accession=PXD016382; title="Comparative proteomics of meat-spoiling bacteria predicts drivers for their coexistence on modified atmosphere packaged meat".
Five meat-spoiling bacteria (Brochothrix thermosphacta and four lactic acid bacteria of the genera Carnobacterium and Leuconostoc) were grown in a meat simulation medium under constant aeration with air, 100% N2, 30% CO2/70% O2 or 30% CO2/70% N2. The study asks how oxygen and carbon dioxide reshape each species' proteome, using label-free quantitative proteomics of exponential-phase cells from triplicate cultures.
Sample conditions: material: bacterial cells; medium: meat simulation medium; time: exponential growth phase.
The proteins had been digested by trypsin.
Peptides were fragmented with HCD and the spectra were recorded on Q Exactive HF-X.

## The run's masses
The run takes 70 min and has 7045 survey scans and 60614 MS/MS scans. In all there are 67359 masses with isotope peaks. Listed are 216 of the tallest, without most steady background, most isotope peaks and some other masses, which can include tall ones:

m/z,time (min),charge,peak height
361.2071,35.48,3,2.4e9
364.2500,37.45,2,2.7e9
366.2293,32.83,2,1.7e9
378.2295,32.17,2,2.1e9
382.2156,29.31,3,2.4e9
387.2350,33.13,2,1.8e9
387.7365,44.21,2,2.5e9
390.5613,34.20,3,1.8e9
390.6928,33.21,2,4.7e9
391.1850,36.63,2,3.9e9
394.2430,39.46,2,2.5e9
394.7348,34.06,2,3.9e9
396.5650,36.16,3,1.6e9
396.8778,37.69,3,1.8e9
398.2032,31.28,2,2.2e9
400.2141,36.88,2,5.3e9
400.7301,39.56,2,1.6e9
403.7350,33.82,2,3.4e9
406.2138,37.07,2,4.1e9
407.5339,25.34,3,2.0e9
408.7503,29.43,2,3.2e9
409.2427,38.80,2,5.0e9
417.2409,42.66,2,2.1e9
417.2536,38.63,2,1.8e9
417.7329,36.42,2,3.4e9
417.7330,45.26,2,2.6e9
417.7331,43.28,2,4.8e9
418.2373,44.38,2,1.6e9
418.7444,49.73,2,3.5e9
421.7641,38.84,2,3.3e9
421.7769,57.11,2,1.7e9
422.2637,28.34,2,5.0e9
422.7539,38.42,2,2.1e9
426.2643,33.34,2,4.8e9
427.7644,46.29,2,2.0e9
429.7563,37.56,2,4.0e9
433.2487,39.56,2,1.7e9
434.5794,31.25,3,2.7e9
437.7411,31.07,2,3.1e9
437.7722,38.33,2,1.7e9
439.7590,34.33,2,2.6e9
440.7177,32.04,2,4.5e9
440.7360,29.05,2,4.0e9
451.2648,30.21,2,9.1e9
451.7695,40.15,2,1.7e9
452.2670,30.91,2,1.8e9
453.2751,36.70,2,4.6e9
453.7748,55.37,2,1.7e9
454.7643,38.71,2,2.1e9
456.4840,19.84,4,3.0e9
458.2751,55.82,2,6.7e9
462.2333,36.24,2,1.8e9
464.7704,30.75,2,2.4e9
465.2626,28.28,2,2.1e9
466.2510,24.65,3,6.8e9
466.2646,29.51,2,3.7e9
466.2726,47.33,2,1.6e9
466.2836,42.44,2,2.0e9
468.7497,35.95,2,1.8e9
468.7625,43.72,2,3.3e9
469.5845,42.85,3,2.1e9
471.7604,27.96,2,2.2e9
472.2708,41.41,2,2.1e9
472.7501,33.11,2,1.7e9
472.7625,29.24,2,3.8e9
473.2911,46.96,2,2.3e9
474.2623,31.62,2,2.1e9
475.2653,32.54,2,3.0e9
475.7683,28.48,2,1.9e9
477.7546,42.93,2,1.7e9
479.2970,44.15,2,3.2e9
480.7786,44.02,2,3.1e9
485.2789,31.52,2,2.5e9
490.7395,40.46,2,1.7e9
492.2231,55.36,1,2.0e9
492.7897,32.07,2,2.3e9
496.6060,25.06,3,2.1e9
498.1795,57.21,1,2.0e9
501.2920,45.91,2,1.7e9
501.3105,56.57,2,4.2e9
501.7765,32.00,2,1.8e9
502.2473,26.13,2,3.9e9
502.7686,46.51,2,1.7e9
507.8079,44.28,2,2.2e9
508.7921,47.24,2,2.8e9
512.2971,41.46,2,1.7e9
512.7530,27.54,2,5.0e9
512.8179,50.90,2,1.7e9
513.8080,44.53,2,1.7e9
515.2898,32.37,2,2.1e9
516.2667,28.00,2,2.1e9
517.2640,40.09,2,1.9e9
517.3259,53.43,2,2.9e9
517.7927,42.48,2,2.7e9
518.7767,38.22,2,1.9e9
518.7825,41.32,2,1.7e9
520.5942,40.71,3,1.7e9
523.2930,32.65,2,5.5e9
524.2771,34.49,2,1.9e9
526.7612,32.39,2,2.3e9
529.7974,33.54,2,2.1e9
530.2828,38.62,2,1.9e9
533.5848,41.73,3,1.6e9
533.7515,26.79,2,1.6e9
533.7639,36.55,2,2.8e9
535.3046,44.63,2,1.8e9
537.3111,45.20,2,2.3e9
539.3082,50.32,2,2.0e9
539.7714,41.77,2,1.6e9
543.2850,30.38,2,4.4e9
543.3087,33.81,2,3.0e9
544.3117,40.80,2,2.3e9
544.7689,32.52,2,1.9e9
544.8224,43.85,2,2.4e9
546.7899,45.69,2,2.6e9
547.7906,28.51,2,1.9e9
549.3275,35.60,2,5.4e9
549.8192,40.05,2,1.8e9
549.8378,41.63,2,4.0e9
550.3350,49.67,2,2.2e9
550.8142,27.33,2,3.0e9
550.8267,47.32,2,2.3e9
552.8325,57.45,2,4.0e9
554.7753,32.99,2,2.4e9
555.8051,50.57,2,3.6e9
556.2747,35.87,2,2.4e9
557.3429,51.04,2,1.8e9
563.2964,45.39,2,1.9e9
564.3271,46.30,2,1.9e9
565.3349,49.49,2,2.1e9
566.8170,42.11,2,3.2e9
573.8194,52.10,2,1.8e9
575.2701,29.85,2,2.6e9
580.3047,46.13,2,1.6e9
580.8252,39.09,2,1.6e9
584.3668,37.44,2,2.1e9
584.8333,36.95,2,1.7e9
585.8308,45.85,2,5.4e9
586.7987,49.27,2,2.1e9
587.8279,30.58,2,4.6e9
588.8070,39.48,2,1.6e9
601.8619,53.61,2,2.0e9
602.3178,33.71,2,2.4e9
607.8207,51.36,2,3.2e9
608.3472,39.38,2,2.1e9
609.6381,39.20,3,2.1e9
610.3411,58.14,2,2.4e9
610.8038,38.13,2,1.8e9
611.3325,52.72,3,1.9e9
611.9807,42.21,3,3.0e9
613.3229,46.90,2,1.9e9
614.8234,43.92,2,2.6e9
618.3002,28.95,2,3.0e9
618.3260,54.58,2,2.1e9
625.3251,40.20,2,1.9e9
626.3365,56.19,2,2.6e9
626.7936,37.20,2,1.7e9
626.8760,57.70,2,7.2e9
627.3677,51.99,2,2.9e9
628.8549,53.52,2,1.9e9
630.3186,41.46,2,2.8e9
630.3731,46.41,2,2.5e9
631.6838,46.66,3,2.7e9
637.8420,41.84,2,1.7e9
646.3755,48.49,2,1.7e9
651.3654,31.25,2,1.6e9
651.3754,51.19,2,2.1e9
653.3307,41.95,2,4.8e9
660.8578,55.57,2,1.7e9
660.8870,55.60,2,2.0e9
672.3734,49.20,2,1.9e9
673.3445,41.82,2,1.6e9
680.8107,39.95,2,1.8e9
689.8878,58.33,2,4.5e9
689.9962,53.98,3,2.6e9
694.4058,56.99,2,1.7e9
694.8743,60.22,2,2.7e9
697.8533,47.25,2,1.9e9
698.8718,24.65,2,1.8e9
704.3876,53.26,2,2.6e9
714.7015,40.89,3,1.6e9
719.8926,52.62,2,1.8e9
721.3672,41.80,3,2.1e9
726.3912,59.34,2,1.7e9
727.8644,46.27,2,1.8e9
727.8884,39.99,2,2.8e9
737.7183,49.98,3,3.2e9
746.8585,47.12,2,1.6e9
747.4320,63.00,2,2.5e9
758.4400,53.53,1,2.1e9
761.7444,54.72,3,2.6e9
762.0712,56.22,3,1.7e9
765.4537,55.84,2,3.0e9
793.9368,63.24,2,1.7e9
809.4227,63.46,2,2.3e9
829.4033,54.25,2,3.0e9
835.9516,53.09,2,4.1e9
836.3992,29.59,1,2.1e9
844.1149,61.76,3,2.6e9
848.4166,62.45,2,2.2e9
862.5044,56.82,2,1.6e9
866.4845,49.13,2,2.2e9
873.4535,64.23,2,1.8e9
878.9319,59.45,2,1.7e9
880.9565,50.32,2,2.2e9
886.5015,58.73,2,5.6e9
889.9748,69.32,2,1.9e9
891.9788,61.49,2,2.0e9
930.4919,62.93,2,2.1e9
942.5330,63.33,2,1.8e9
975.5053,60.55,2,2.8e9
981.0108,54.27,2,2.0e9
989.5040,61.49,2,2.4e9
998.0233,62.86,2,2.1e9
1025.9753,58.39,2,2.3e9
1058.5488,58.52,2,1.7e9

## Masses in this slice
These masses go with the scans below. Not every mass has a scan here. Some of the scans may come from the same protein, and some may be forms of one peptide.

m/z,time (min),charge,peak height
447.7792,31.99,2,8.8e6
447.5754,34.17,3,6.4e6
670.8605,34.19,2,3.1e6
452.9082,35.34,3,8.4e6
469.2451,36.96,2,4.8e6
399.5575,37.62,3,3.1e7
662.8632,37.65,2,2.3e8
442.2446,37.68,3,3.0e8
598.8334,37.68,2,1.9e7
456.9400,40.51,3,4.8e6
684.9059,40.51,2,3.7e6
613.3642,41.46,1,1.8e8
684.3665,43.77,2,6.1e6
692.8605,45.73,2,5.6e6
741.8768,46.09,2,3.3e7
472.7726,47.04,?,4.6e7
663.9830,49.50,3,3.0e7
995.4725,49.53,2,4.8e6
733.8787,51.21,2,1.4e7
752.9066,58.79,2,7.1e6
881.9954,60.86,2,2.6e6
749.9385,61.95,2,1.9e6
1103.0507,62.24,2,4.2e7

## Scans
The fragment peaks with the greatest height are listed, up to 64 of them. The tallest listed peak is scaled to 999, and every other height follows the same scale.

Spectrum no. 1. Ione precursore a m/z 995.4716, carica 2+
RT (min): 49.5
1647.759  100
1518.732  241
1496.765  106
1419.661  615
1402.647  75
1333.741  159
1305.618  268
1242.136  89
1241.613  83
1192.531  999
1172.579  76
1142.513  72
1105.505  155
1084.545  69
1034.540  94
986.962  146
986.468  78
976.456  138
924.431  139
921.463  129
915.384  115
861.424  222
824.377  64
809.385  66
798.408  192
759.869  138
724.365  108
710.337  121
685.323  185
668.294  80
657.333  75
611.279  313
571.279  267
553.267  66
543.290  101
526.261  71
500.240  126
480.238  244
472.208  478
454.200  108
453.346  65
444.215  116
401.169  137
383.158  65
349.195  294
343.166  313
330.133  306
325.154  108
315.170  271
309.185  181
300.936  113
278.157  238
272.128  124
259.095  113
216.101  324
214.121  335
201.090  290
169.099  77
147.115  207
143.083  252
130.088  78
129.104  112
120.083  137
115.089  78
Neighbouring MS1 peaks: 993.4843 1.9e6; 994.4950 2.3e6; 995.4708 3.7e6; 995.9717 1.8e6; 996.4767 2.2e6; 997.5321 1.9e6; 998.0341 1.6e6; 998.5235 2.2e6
Candidates, best first: {"AAAEEVNISEDHIMMAMK": "high, 99%"}
Protein: Zn-dependent hydrolase, RNA-metabolising, CPSF 100 kDa analog (C122C_1858, A0ABP2B2D8)
Matched peaks: 115.089 a2 | 129.104 y1-H2O | 130.088 y1-NH3 | 143.083 b2 | 147.115 y1 | 201.090 internal AE | 214.121 b3 | 259.095 internal EE | 272.128 internal AAE | 278.157 y2 | 315.170 a4 | 325.154 b4-H2O | 330.133 internal AEE | 343.166 b4 | 349.195 y3 | 401.169 internal AAEE | 444.215 a5 | 454.200 b5-H2O | 472.208 b5 | 480.238 y4 | 553.267 b6-H2O | 571.279 b6 | 611.279 y5 | 657.333 a7 | 668.294 b7-NH3 | 685.323 b7 | 710.337 y12++ | 724.365 y6 | 759.869 y13++ | 798.408 b8 | 861.424 y7 | 924.431 y16++ | 976.456 y8 | 986.468 precursor-H2O++ | 986.962 precursor-NH3++ | 1105.505 y9 | 1192.531 y10 | 1305.618 y11 | 1419.661 y12 | 1518.732 y13

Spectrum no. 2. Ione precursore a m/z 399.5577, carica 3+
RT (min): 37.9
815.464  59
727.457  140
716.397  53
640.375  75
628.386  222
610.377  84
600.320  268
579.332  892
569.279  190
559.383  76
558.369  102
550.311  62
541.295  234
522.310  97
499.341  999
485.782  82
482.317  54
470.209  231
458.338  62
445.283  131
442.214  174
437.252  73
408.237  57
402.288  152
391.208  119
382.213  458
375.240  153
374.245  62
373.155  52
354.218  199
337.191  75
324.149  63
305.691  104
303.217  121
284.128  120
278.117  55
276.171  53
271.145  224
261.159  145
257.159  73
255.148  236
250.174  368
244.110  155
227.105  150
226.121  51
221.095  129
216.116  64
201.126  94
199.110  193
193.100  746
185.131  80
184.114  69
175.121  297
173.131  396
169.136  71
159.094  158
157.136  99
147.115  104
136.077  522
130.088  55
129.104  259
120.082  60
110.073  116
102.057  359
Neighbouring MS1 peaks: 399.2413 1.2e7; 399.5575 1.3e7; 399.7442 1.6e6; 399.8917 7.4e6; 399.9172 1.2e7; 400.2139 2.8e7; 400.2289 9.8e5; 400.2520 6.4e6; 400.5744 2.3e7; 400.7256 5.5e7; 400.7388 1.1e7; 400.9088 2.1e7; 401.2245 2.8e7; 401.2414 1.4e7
Candidates, best first: {"PEGWVEPVKR": "high, 99%"}
Protein: Large ribosomal subunit protein uL16 (rplP, A0A9Q3XSI9)
Matched peaks: 102.057 imm(E) | 159.094 imm(W) | 175.121 y1 | 199.110 a2 | 227.105 b2 | 250.174 y4++ | 284.128 b3 | 303.217 y2 | 305.691 y5-H2O++ | 373.155 internal EGW | 402.288 y3 | 442.214 a4 | 470.209 b4 | 482.317 y4-NH3 | 485.782 y8++ | 499.341 y4 | 541.295 y9-H2O++ | 550.311 y9++ | 569.279 b5 | 610.377 y5-H2O | 628.386 y5 | 727.457 y6

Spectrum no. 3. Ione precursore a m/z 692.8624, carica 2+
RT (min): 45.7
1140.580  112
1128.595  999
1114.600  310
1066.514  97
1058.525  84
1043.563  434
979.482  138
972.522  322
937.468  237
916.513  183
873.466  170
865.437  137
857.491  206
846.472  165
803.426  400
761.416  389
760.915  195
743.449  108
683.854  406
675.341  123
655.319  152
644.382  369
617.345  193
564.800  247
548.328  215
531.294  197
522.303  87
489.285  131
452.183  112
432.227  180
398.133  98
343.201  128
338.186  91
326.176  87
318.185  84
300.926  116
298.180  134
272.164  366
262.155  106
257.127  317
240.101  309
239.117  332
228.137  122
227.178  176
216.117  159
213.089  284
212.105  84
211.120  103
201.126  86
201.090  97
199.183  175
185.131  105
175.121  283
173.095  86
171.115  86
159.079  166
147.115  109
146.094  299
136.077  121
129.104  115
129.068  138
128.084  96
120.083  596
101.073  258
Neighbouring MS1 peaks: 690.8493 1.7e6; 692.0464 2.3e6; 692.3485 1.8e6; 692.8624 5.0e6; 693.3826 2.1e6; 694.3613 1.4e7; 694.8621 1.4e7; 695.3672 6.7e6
Candidates, best first: {"QQPDIWQQVSR": "high, 99%"}
Protein: Nucleoside hydrolase (KII88_09260, A0AB35G1V9)
Matched peaks: 101.073 a1 | 175.121 y1 | 239.117 b2-H2O | 240.101 b2-NH3 | 257.127 b2 | 262.155 y2 | 326.176 internal PDI | 452.183 b4-NH3 | 489.285 y4 | 564.800 y9++ | 617.345 y5 | 683.854 precursor-H2O++ | 803.426 y6 | 916.513 y7 | 1128.595 y9
Probable co-eluting peptide: SALAADNVLVQER (2+), giving 159.079 b2 | 272.164 b3 | 343.201 b4 | 432.227 y3 | 531.294 y4 | 644.382 y5 | 743.449 y6 | 857.491 y7 | 972.522 y8 | 1043.563 y9 | 1114.600 y10

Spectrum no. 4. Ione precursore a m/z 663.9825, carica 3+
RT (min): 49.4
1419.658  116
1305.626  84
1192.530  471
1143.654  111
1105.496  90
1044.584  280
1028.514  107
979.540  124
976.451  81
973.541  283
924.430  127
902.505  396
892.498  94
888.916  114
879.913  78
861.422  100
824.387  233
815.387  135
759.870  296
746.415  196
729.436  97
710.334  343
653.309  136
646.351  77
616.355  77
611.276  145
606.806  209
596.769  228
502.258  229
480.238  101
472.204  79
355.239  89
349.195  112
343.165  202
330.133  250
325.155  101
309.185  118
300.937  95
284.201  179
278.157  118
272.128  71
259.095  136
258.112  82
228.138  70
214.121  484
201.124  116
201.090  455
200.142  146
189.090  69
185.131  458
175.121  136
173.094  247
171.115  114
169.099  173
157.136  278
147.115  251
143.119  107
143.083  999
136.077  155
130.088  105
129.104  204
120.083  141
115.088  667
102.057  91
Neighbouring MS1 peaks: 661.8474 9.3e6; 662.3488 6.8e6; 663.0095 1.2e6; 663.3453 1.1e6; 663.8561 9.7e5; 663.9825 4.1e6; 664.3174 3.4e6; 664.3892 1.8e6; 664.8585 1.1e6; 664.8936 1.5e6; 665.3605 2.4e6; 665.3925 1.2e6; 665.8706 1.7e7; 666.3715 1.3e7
Same neutral mass as scan 1, at another charge and at about the same time. The peaks in common include scan 1's y8, y9, y10, y11, y12, y12++, y13++ and y16++.
Candidates, best first: {"AAAEEVNISEDHIMMAMK": "high, 99%"}
Protein: Zn-dependent hydrolase, RNA-metabolising, CPSF 100 kDa analog (C122C_1858, A0ABP2B2D8)
Matched peaks: 102.057 imm(E) | 115.088 a2 | 129.104 y1-H2O | 130.088 y1-NH3 | 143.083 b2 | 147.115 y1 | 173.094 internal AE-CO | 200.142 internal NI-CO | 201.090 internal AE | 201.124 internal IS | 214.121 b3 | 228.138 internal NI | 259.095 internal EE | 272.128 internal AAE | 278.157 y2 | 325.155 b4-H2O | 330.133 internal AEE | 343.165 b4 | 349.195 y3 | 472.204 b5 | 480.238 y4 | 596.769 y10++ | 611.276 y5 | 653.309 y11++ | 710.334 y12++ | 759.870 y13++ | 815.387 y14-H2O++ | 824.387 y14++ | 861.422 y7 | 879.913 y15-H2O++ | 888.916 y15++ | 924.430 y16++ | 976.451 y8 | 1105.496 y9 | 1192.530 y10 | 1305.626 y11 | 1419.658 y12
Probable co-eluting peptide: AIVAAGVEEVTIR (2+), giving 175.121 y1 | 185.131 b2 | 284.201 b3 | 355.239 b4 | 746.415 y6 | 902.505 y8 | 973.541 y9 | 1044.584 y10 | 1143.654 y11

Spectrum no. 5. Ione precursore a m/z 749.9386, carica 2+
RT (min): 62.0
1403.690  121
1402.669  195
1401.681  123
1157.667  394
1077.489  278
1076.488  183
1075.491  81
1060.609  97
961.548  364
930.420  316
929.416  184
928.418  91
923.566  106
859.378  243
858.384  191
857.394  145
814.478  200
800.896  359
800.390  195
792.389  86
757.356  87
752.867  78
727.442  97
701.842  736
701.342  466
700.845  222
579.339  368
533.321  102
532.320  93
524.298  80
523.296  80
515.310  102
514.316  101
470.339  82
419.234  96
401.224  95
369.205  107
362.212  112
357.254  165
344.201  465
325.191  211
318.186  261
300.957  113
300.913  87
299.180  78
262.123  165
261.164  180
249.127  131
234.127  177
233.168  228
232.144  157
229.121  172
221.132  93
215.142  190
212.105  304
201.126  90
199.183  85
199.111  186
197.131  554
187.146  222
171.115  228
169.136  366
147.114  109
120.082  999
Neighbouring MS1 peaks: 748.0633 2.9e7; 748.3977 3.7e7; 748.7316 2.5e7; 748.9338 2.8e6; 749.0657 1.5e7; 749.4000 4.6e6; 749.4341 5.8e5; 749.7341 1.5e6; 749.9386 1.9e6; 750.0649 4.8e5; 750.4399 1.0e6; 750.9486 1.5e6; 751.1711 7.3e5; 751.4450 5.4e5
Candidates, best first: {"LDIPVFSGAELPLK": "high, 99%"}
Protein: Nucleoside hydrolase (KII88_09260, A0AB35G1V9)
Matched peaks: 120.082 imm(F) | 147.114 y1 | 201.126 a2 | 229.121 b2 | 344.201 internal PVF | 357.254 y3 | 470.339 y4 | 579.339 y11++ | 727.442 y7 | 814.478 y8 | 961.548 y9 | 1060.609 y10 | 1157.667 y11

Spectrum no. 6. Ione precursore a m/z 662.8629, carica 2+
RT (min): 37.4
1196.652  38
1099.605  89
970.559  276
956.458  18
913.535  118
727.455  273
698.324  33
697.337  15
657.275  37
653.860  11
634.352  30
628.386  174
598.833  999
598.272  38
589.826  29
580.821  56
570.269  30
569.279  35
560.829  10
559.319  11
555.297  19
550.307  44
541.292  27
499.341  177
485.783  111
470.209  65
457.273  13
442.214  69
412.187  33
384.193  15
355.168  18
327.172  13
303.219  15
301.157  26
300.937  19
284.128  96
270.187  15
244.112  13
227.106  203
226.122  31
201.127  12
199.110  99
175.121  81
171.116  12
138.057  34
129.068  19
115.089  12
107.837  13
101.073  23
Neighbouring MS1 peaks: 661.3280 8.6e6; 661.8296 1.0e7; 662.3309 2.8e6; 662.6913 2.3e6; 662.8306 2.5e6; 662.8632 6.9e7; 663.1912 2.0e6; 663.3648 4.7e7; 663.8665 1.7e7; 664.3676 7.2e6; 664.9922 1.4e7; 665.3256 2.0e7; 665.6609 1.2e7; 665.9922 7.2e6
Compared with scan 2, the neutral mass is about 128.06 Da heavier. The two peak together, so the shorter may have broken off the longer in the ion source. The peaks in common include that scan's y1, y2, y4, y5, y6, y8++ and y9++. Shifted by that mass: scan 2's b2 to 355.168 (b4 here), b3 to 412.187 (b5 here), b4 to 598.272 (b6 here), b5 to 697.337 (b7 here).
Candidates, best first: {"GAPEGWVEPVKR": "high, 99%"}
Protein: Large ribosomal subunit protein uL16 (rplP, A0A9Q3XSI9)
Matched peaks: 101.073 a2 | 129.068 b2 | 175.121 y1 | 199.110 internal PE-CO | 226.122 b3 | 227.106 internal PE | 244.112 internal GW | 284.128 internal PEG | 303.219 y2 | 327.172 a4 | 355.168 b4 | 384.193 a5 | 412.187 b5 | 457.273 y7++ | 470.209 internal PEGW | 485.783 y8++ | 499.341 y4 | 550.307 y9++ | 569.279 internal PEGWV | 589.826 y10-H2O++ | 598.272 b6 | 598.833 y10++ | 628.386 y5 | 634.352 y11++ | 653.860 precursor-H2O++ | 697.337 b7 | 698.324 internal PEGWVE | 727.455 y6 | 913.535 y7 | 970.559 y8 | 1099.605 y9 | 1196.652 y10

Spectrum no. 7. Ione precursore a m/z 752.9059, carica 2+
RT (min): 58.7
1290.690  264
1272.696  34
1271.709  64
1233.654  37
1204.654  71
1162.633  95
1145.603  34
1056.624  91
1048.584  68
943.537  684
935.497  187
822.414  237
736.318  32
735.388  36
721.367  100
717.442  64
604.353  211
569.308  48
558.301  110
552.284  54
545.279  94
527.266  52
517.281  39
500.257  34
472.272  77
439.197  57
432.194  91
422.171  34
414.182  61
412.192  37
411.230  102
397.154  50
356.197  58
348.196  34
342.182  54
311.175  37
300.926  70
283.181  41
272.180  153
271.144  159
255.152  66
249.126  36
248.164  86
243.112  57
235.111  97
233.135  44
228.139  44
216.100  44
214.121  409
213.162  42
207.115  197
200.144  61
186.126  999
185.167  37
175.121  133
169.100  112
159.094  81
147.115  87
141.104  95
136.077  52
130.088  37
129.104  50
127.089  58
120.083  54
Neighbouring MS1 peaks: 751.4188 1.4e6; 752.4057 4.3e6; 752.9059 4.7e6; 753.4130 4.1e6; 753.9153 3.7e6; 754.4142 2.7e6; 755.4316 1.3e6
Candidates, best first: {"NVGANLITYFYTK isolated at M+1": "high, 99%"}
Protein: DUF1275 domain-containing protein (C122C_1399, A0A9Q3SX96)
Matched peaks: 120.083 imm(F) | 129.104 y1-H2O | 130.088 y1-NH3 | 136.077 imm(Y) | 147.115 y1 | 186.126 a2 | 200.144 internal NL-CO | 214.121 b2 | 228.139 internal NL | 243.112 internal GAN | 248.164 y2 | 271.144 b3 | 342.182 b4 | 356.197 internal GANL | 411.230 y3 | 412.192 internal TYF | 439.197 b5-NH3 | 552.284 b6-NH3 | 558.301 y4 | 569.308 b6 | 721.367 y5 | 822.414 y6 | 935.497 y7 | 1048.584 y8 | 1145.603 y9-NH3 | 1162.633 y9 | 1290.690 y11

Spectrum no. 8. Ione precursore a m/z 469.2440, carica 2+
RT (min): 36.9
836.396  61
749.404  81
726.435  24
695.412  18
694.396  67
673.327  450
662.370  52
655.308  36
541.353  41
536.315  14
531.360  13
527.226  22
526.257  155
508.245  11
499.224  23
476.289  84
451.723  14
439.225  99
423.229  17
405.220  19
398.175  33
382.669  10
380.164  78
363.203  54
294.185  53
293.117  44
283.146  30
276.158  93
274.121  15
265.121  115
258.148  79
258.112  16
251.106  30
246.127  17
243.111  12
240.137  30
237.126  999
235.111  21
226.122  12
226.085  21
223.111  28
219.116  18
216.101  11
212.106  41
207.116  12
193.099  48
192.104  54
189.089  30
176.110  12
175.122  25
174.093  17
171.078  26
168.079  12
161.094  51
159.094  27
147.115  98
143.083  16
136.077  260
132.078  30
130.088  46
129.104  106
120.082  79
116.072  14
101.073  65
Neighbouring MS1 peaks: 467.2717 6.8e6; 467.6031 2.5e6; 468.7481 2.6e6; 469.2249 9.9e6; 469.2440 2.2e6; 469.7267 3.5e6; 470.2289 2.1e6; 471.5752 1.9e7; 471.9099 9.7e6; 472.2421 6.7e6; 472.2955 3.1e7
Candidates, best first: {"TSSWITSR": "fairly high, 85%", "something unlisted": "very low, 15%"}
Protein: Large ribosomal subunit protein uL16 (rplP, A0A9Q3XSI9)
Matched peaks: 159.094 imm(W) | 161.094 a2 | 171.078 b2-H2O | 175.122 y1 | 189.089 b2 | 258.112 b3-H2O | 363.203 y3 | 476.289 y4 | 662.370 y5 | 749.404 y6

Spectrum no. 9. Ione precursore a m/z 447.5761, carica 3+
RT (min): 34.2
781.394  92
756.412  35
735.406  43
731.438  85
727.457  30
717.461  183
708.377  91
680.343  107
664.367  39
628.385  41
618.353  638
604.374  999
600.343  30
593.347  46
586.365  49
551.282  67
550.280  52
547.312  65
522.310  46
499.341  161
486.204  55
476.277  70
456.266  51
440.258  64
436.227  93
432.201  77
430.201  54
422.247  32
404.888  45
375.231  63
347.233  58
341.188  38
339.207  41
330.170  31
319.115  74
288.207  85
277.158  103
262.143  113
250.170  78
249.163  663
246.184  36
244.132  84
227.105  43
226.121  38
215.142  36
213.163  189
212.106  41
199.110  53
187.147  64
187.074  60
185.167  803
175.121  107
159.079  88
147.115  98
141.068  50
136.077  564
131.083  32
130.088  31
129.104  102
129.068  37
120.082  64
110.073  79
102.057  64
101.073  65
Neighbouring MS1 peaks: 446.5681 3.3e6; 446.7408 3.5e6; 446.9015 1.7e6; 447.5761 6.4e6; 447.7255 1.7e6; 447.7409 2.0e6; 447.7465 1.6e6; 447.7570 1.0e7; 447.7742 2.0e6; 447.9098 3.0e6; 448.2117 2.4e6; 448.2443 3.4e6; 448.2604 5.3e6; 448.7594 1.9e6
Candidates, best first: {"GAPEGW(ox)VEPVKR": "very low, 35%", "something unlisted": "medium, 65%"}
Protein: Large ribosomal subunit protein uL16 (rplP, A0A9Q3XSI9), if the peptide is right
Matched peaks: 101.073 a2 | 102.057 imm(E) | 129.068 b2 | 175.121 y1 | 226.121 b3 | 404.888 y10+++ | 456.266 y7-H2O++ | 499.341 y4 | 628.385 y5 | 727.457 y6

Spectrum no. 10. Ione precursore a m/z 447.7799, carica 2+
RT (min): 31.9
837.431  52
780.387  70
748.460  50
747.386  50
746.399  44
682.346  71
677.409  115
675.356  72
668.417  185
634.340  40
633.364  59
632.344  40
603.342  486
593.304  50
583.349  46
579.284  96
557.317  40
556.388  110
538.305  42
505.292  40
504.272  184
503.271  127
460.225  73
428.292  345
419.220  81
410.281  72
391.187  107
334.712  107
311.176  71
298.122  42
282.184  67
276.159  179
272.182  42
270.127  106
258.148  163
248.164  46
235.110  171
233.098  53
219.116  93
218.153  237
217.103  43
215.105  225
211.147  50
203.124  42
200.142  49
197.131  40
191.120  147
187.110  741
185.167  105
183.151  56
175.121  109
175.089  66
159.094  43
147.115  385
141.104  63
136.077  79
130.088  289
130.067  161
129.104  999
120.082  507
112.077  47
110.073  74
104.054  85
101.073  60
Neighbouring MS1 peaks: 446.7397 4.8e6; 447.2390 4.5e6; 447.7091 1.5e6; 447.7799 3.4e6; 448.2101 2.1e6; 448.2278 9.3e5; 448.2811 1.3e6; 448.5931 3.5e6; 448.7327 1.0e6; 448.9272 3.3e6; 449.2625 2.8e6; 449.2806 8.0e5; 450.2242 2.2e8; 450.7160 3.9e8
Candidates, best first: {"(pyro)-QNIKPIAK": "high, 99%"}
Protein: Zn-dependent hydrolase, RNA-metabolising, CPSF 100 kDa analog (C122C_1858, A0ABP2B2D8)
Matched peaks: 101.073 imm(Q) | 129.104 y1-H2O | 130.088 y1-NH3 | 147.115 y1 | 200.142 y2-H2O | 218.153 y2 | 311.176 a3 | 410.281 y4-H2O | 428.292 y4 | 556.388 y5 | 677.409 b6

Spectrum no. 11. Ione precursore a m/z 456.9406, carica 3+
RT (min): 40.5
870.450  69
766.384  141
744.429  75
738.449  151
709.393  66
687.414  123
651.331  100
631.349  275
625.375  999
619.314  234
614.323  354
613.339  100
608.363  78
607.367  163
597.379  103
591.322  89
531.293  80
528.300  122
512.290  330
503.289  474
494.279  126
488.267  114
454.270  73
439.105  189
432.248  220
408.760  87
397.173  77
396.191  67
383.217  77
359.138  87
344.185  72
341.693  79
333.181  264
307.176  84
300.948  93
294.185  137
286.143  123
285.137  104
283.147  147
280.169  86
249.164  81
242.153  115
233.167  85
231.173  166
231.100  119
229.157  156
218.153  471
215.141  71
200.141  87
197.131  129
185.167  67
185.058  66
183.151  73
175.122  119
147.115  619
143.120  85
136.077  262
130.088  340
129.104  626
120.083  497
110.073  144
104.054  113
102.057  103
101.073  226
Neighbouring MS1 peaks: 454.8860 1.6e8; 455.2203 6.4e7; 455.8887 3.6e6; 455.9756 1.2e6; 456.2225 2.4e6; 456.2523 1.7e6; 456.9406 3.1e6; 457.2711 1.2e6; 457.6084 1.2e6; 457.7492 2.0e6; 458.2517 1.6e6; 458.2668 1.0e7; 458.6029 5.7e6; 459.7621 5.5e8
Candidates, best first: {"KPNATILQAVDAK": "high, 99%"}
Protein: Nucleoside hydrolase (KII88_09260, A0AB35G1V9)
Matched peaks: 101.073 imm(Q) | 129.104 y1-H2O | 130.088 y1-NH3 | 147.115 y1 | 197.131 internal TI-H2O | 200.141 y2-H2O | 215.141 internal TI | 218.153 y2 | 242.153 internal LQ | 286.143 internal AVD | 307.176 y6-H2O++ | 333.181 y3 | 432.248 y4 | 494.279 b5-H2O | 503.289 y5 | 512.290 b5 | 597.379 a6 | 607.367 b6-H2O | 613.339 y6-H2O | 614.323 y6-NH3 | 625.375 b6 | 631.349 y6 | 744.429 y7

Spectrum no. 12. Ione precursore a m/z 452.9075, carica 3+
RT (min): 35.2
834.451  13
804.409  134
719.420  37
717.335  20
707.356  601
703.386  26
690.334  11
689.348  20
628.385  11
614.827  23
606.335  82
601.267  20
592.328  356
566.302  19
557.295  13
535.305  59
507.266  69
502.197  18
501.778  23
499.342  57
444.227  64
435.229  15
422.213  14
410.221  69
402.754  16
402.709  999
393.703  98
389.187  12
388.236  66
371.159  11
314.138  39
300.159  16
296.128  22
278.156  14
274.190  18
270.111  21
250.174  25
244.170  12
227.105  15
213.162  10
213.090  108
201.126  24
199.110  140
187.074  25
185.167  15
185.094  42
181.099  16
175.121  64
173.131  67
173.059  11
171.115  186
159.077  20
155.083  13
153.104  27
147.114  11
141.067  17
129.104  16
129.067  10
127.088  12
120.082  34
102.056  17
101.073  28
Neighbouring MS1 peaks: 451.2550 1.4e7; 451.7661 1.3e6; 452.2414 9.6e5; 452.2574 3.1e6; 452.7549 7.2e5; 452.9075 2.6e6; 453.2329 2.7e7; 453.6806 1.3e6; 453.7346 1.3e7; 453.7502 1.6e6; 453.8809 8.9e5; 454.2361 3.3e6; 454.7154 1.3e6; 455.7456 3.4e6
Candidates, best first: {"GAPEGW(diox)VEPVKR": "low, 40%", "something unlisted": "low, 60%"}
Protein: Large ribosomal subunit protein uL16 (rplP, A0A9Q3XSI9), if the peptide is right
Matched peaks: 101.073 a2 | 102.056 imm(E) | 129.067 b2 | 175.121 y1 | 250.174 y4++ | 410.221 y10+++ | 499.342 y4 | 501.778 y8++ | 557.295 y9-H2O++ | 566.302 y9++ | 614.827 y10++ | 628.385 y5

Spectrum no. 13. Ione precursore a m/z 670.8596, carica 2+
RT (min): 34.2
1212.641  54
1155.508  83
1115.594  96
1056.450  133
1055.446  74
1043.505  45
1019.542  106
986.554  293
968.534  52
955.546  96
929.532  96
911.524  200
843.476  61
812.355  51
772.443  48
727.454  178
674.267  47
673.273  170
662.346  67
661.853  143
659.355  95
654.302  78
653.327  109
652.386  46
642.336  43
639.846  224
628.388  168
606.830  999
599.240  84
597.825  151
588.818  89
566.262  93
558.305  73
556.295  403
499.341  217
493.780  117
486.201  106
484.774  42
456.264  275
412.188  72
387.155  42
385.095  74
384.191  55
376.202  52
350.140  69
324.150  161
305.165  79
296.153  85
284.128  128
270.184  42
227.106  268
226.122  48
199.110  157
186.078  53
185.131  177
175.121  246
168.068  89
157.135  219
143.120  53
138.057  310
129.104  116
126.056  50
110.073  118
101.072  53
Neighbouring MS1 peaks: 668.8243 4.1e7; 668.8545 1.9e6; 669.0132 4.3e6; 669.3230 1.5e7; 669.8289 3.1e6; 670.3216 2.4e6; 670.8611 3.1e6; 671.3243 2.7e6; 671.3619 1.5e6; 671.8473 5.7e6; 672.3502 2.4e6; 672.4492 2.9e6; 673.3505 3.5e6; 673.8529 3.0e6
Against scan 6, the neutral mass is about 15.99 Da heavier. Recurring here: scan 6's b3, b5, y1, y4, y5 and y6. Moved by the same mass, divided by the ion's charge: scan 6's y7 to 929.532, y8 to 986.554, y8++ to 493.780, y9 to 1115.594, y9++ to 558.305.
Candidates, best first: {"GAPEGW(ox)VEPVKR": "fairly high, 90%"}
Protein: Large ribosomal subunit protein uL16 (rplP, A0A9Q3XSI9)
Matched peaks: 101.072 a2 | 175.121 y1 | 199.110 internal PE-CO | 226.122 b3 | 227.106 internal PE | 284.128 internal PEG | 384.191 a5 | 412.188 b5 | 456.264 y7-H2O++ | 484.774 y8-H2O++ | 486.201 internal PEGW(ox) | 493.780 y8++ | 499.341 y4 | 558.305 y9++ | 597.825 y10-H2O++ | 606.830 y10++ | 628.388 y5 | 661.853 precursor-H2O++ | 662.346 precursor-NH3++ | 727.454 y6 | 911.524 y7-H2O | 929.532 y7 | 986.554 y8 | 1115.594 y9

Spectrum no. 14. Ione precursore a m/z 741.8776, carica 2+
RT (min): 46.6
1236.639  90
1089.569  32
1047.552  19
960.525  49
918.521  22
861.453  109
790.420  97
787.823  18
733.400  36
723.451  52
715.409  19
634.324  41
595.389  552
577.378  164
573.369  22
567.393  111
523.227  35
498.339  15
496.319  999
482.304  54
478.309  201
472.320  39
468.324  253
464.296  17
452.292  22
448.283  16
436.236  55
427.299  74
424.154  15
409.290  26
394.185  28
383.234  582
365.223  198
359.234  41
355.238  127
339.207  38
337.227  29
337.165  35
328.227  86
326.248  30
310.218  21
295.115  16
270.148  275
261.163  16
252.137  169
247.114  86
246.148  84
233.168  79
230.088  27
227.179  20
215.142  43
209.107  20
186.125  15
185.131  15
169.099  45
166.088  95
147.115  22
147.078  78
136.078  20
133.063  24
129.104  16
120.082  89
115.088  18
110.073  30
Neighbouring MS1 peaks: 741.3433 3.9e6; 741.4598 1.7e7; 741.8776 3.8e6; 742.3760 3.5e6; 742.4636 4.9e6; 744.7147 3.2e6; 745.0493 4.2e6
Candidates, best first: {"VM(ox)FEVAGVSEATAR": "fairly high, 90%"}
Protein: Large ribosomal subunit protein uL16 (rplP, A0A9Q3XSI9)
Matched peaks: 120.082 imm(F) | 247.114 b2 | 394.185 b3 | 523.227 b4 | 634.324 y6 | 733.400 y7 | 790.420 y8 | 861.453 y9 | 960.525 y10 | 1089.569 y11 | 1236.639 y12

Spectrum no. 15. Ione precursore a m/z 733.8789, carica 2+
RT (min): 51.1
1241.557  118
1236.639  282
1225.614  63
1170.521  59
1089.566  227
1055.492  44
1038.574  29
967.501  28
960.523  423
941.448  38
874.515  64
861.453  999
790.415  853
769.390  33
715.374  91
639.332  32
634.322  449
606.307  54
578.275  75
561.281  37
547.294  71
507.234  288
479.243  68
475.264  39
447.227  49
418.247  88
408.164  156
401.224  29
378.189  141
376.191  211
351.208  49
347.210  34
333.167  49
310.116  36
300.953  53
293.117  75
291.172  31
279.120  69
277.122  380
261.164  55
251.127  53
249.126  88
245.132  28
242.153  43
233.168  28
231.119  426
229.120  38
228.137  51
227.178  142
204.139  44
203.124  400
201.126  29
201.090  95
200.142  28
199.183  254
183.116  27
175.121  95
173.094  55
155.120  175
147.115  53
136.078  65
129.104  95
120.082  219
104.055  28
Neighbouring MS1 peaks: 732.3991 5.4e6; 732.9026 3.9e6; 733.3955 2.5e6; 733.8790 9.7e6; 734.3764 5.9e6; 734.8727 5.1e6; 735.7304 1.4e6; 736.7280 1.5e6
Compared with scan 14, the neutral mass is about 16.00 Da lighter. The peaks in common include that scan's y6, y8, y9, y10, y11 and y12. Moved by the same mass: that scan's b2 to 231.119, b3 to 378.189, b4 to 507.234.
Candidates, best first: {"VMFEVAGVSEATAR": "high, 99%"}
Protein: Large ribosomal subunit protein uL16 (rplP, A0A9Q3XSI9)
Matched peaks: 104.055 imm(M) | 120.082 imm(F) | 173.094 internal AT | 175.121 y1 | 201.090 internal EA | 201.126 internal EV-CO | 203.124 a2 | 228.137 internal VAG | 229.120 internal EV | 231.119 b2 | 249.126 internal FE-CO | 277.122 internal FE | 279.120 internal MF | 347.210 y3 | 376.191 internal FEV | 378.189 b3 | 408.164 internal MFE | 418.247 y4 | 447.227 internal FEVA | 507.234 b4 | 547.294 y5 | 606.307 b5 | 634.322 y6 | 790.415 y8 | 861.453 y9 | 960.523 y10 | 1089.566 y11 | 1236.639 y12

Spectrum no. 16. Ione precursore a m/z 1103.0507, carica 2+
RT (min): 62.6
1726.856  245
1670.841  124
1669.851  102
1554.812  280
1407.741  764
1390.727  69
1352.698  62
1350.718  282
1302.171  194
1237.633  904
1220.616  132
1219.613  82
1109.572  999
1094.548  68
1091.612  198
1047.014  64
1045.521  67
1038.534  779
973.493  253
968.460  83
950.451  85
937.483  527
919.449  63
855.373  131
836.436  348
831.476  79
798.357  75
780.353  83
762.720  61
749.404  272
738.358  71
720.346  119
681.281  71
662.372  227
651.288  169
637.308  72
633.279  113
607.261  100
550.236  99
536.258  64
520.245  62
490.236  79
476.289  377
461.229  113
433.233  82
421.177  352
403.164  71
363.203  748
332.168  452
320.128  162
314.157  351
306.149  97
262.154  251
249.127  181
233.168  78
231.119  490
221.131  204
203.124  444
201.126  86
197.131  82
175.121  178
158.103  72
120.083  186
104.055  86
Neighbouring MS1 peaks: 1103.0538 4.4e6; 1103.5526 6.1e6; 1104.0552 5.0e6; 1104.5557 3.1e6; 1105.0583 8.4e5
Compared with scan 8, this peptide measures about 1267.61 Da heavier. The peaks in common include scan 8's y1, y3, y4, y5 and y6.
Candidates, best first: {"MVTFGDFGLQATTSSWITSR": "high, 99%"}
Protein: Large ribosomal subunit protein uL16 (rplP, A0A9Q3XSI9)
Matched peaks: 104.055 imm(M) | 120.083 imm(F) | 175.121 y1 | 201.126 internal VT | 203.124 a2 | 221.131 internal TF-CO | 231.119 b2 | 249.127 internal TF | 262.154 y2 | 306.149 internal TFG | 314.157 b3-H2O | 320.128 internal FGD | 332.168 b3 | 363.203 y3 | 421.177 internal TFGD | 461.229 b4-H2O | 476.289 y4 | 536.258 b5 | 633.279 b6-H2O | 651.288 b6 | 662.372 y5 | 749.404 y6 | 780.353 b7-H2O | 798.357 b7 | 836.436 y7 | 937.483 y8 | 950.451 b9-H2O | 968.460 b9 | 1038.534 y9 | 1109.572 y10 | 1219.613 y11-H2O | 1220.616 y11-NH3 | 1237.633 y11 | 1350.718 y12 | 1407.741 y13 | 1554.812 y14 | 1669.851 y15 | 1670.841 y15 iso1 | 1726.856 y16

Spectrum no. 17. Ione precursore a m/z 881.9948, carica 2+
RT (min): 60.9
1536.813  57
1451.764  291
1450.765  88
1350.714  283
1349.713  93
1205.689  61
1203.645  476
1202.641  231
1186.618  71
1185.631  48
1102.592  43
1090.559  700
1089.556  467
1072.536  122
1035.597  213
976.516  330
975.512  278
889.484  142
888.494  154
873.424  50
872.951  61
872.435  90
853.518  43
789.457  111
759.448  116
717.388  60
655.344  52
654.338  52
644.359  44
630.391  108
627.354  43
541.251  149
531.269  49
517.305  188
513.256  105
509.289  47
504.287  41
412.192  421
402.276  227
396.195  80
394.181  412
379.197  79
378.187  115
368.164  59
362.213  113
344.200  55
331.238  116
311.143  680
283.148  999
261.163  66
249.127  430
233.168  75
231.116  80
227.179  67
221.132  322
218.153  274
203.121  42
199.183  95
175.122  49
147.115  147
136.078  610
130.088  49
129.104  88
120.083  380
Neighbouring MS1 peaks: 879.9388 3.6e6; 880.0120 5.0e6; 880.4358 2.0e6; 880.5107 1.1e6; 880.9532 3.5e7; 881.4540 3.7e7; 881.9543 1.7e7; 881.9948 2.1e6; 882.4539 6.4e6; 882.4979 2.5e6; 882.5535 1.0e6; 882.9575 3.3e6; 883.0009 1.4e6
Candidates, best first: {"ILSEDGIFVSVVTIDR": "fairly high, 90%"}
Protein: Zn-dependent hydrolase, RNA-metabolising, CPSF 100 kDa analog (C122C_1858, A0ABP2B2D8)
Matched peaks: 120.083 imm(F) | 175.122 y1 | 199.183 a2 | 227.179 b2 | 504.287 y4 | 789.457 y7 | 1035.597 y9 | 1536.813 y14

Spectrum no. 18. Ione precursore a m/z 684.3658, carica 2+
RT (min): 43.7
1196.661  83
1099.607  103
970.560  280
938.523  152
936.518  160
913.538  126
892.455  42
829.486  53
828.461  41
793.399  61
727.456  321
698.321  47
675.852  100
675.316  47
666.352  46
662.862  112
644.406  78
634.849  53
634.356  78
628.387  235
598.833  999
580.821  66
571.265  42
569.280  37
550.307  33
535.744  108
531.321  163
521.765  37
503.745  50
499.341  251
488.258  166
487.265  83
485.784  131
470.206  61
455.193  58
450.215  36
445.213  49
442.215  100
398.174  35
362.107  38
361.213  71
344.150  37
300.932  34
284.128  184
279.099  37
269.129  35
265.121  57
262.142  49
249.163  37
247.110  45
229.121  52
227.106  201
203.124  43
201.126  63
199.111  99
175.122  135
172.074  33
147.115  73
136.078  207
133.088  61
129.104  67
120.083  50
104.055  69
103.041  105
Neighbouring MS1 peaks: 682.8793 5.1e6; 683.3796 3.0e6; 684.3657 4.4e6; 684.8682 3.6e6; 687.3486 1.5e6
Against scan 6, the neutral mass is about 43.01 Da heavier. Recurring here: scan 6's y7, y8, y8++, y9, y9++, y10, y10++ and y11++. Moved by the same mass: scan 6's b2 to 172.074, b3 to 269.129, b4 to 398.174, b5 to 455.193.
Candidates, best first: {"(carb)-GAPEGWVEPVKR": "fairly high, 85%", "something unlisted": "very low, 15%"}
Protein: Large ribosomal subunit protein uL16 (rplP, A0A9Q3XSI9)
Matched peaks: 172.074 b2 | 175.122 y1 | 199.111 internal PE-CO | 201.126 internal VE-CO | 227.106 internal PE | 229.121 internal VE | 269.129 b3 | 284.128 internal PEG | 398.174 b4 | 455.193 b5 | 485.784 y8++ | 499.341 y4 | 550.307 y9++ | 569.280 internal PEGWV | 598.833 y10++ | 628.387 y5 | 634.356 y11++ | 675.852 precursor-NH3++ | 698.321 internal PEGWVE | 727.456 y6 | 913.538 y7 | 970.560 y8 | 1099.607 y9 | 1196.661 y10

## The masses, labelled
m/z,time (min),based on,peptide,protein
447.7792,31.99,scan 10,(pyro)-QNIKPIAK,"Zn-dependent hydrolase, RNA-metabolising, CPSF 100 kDa analog (A0ABP2B2D8)"
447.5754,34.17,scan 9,GAPEGW(ox)VEPVKR (only a guess),"rplP, if the peptide is right"
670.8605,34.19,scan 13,GAPEGW(ox)VEPVKR,rplP
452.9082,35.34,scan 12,GAPEGW(diox)VEPVKR (only a guess),"rplP, if the peptide is right"
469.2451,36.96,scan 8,TSSWITSR,rplP
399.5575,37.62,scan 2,PEGWVEPVKR,rplP
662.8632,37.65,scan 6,GAPEGWVEPVKR,rplP
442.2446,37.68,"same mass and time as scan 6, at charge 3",GAPEGWVEPVKR,rplP
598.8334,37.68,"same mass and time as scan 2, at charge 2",PEGWVEPVKR,rplP
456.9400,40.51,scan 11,KPNATILQAVDAK,Nucleoside hydrolase (A0AB35G1V9)
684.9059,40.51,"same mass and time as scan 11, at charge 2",KPNATILQAVDAK,Nucleoside hydrolase (A0AB35G1V9)
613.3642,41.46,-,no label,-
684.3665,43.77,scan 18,(carb)-GAPEGWVEPVKR,rplP
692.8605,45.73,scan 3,QQPDIWQQVSR,Nucleoside hydrolase (A0AB35G1V9)
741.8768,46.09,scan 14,VM(ox)FEVAGVSEATAR,rplP
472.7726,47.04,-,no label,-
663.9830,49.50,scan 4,AAAEEVNISEDHIMMAMK,"Zn-dependent hydrolase, RNA-metabolising, CPSF 100 kDa analog (A0ABP2B2D8)"
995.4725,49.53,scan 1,AAAEEVNISEDHIMMAMK,"Zn-dependent hydrolase, RNA-metabolising, CPSF 100 kDa analog (A0ABP2B2D8)"
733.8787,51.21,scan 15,VMFEVAGVSEATAR,rplP
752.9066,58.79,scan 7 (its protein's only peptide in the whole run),NVGANLITYFYTK isolated at M+1,DUF1275 domain-containing protein (A0A9Q3SX96) (rests on one peptide)
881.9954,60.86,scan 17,ILSEDGIFVSVVTIDR,"Zn-dependent hydrolase, RNA-metabolising, CPSF 100 kDa analog (A0ABP2B2D8)"
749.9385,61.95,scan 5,LDIPVFSGAELPLK,Nucleoside hydrolase (A0AB35G1V9)
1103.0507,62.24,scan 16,MVTFGDFGLQATTSSWITSR,rplP

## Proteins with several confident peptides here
- Scans 1, 4, 10 and 17: 3 peptides of Zn-dependent hydrolase, RNA-metabolising, CPSF 100 kDa analog (C122C_1858, A0ABP2B2D8). These scans cover residues 401-418, 460-475 and 590-597 of its 600 residues.
- Scans 2, 6, 8, 13, 14, 15, 16 and 18: 5 peptides of Large ribosomal subunit protein uL16 (rplP, A0A9Q3XSI9). These scans cover residues 26-45, 88-99 and 102-115 of its 137 residues. Scans 9 and 12 may belong here too.
- Scans 3, 5 and 11: 3 peptides of Nucleoside hydrolase (KII88_09260, A0AB35G1V9). These scans cover residues 60-73, 137-147 and 286-298 of its 331 residues.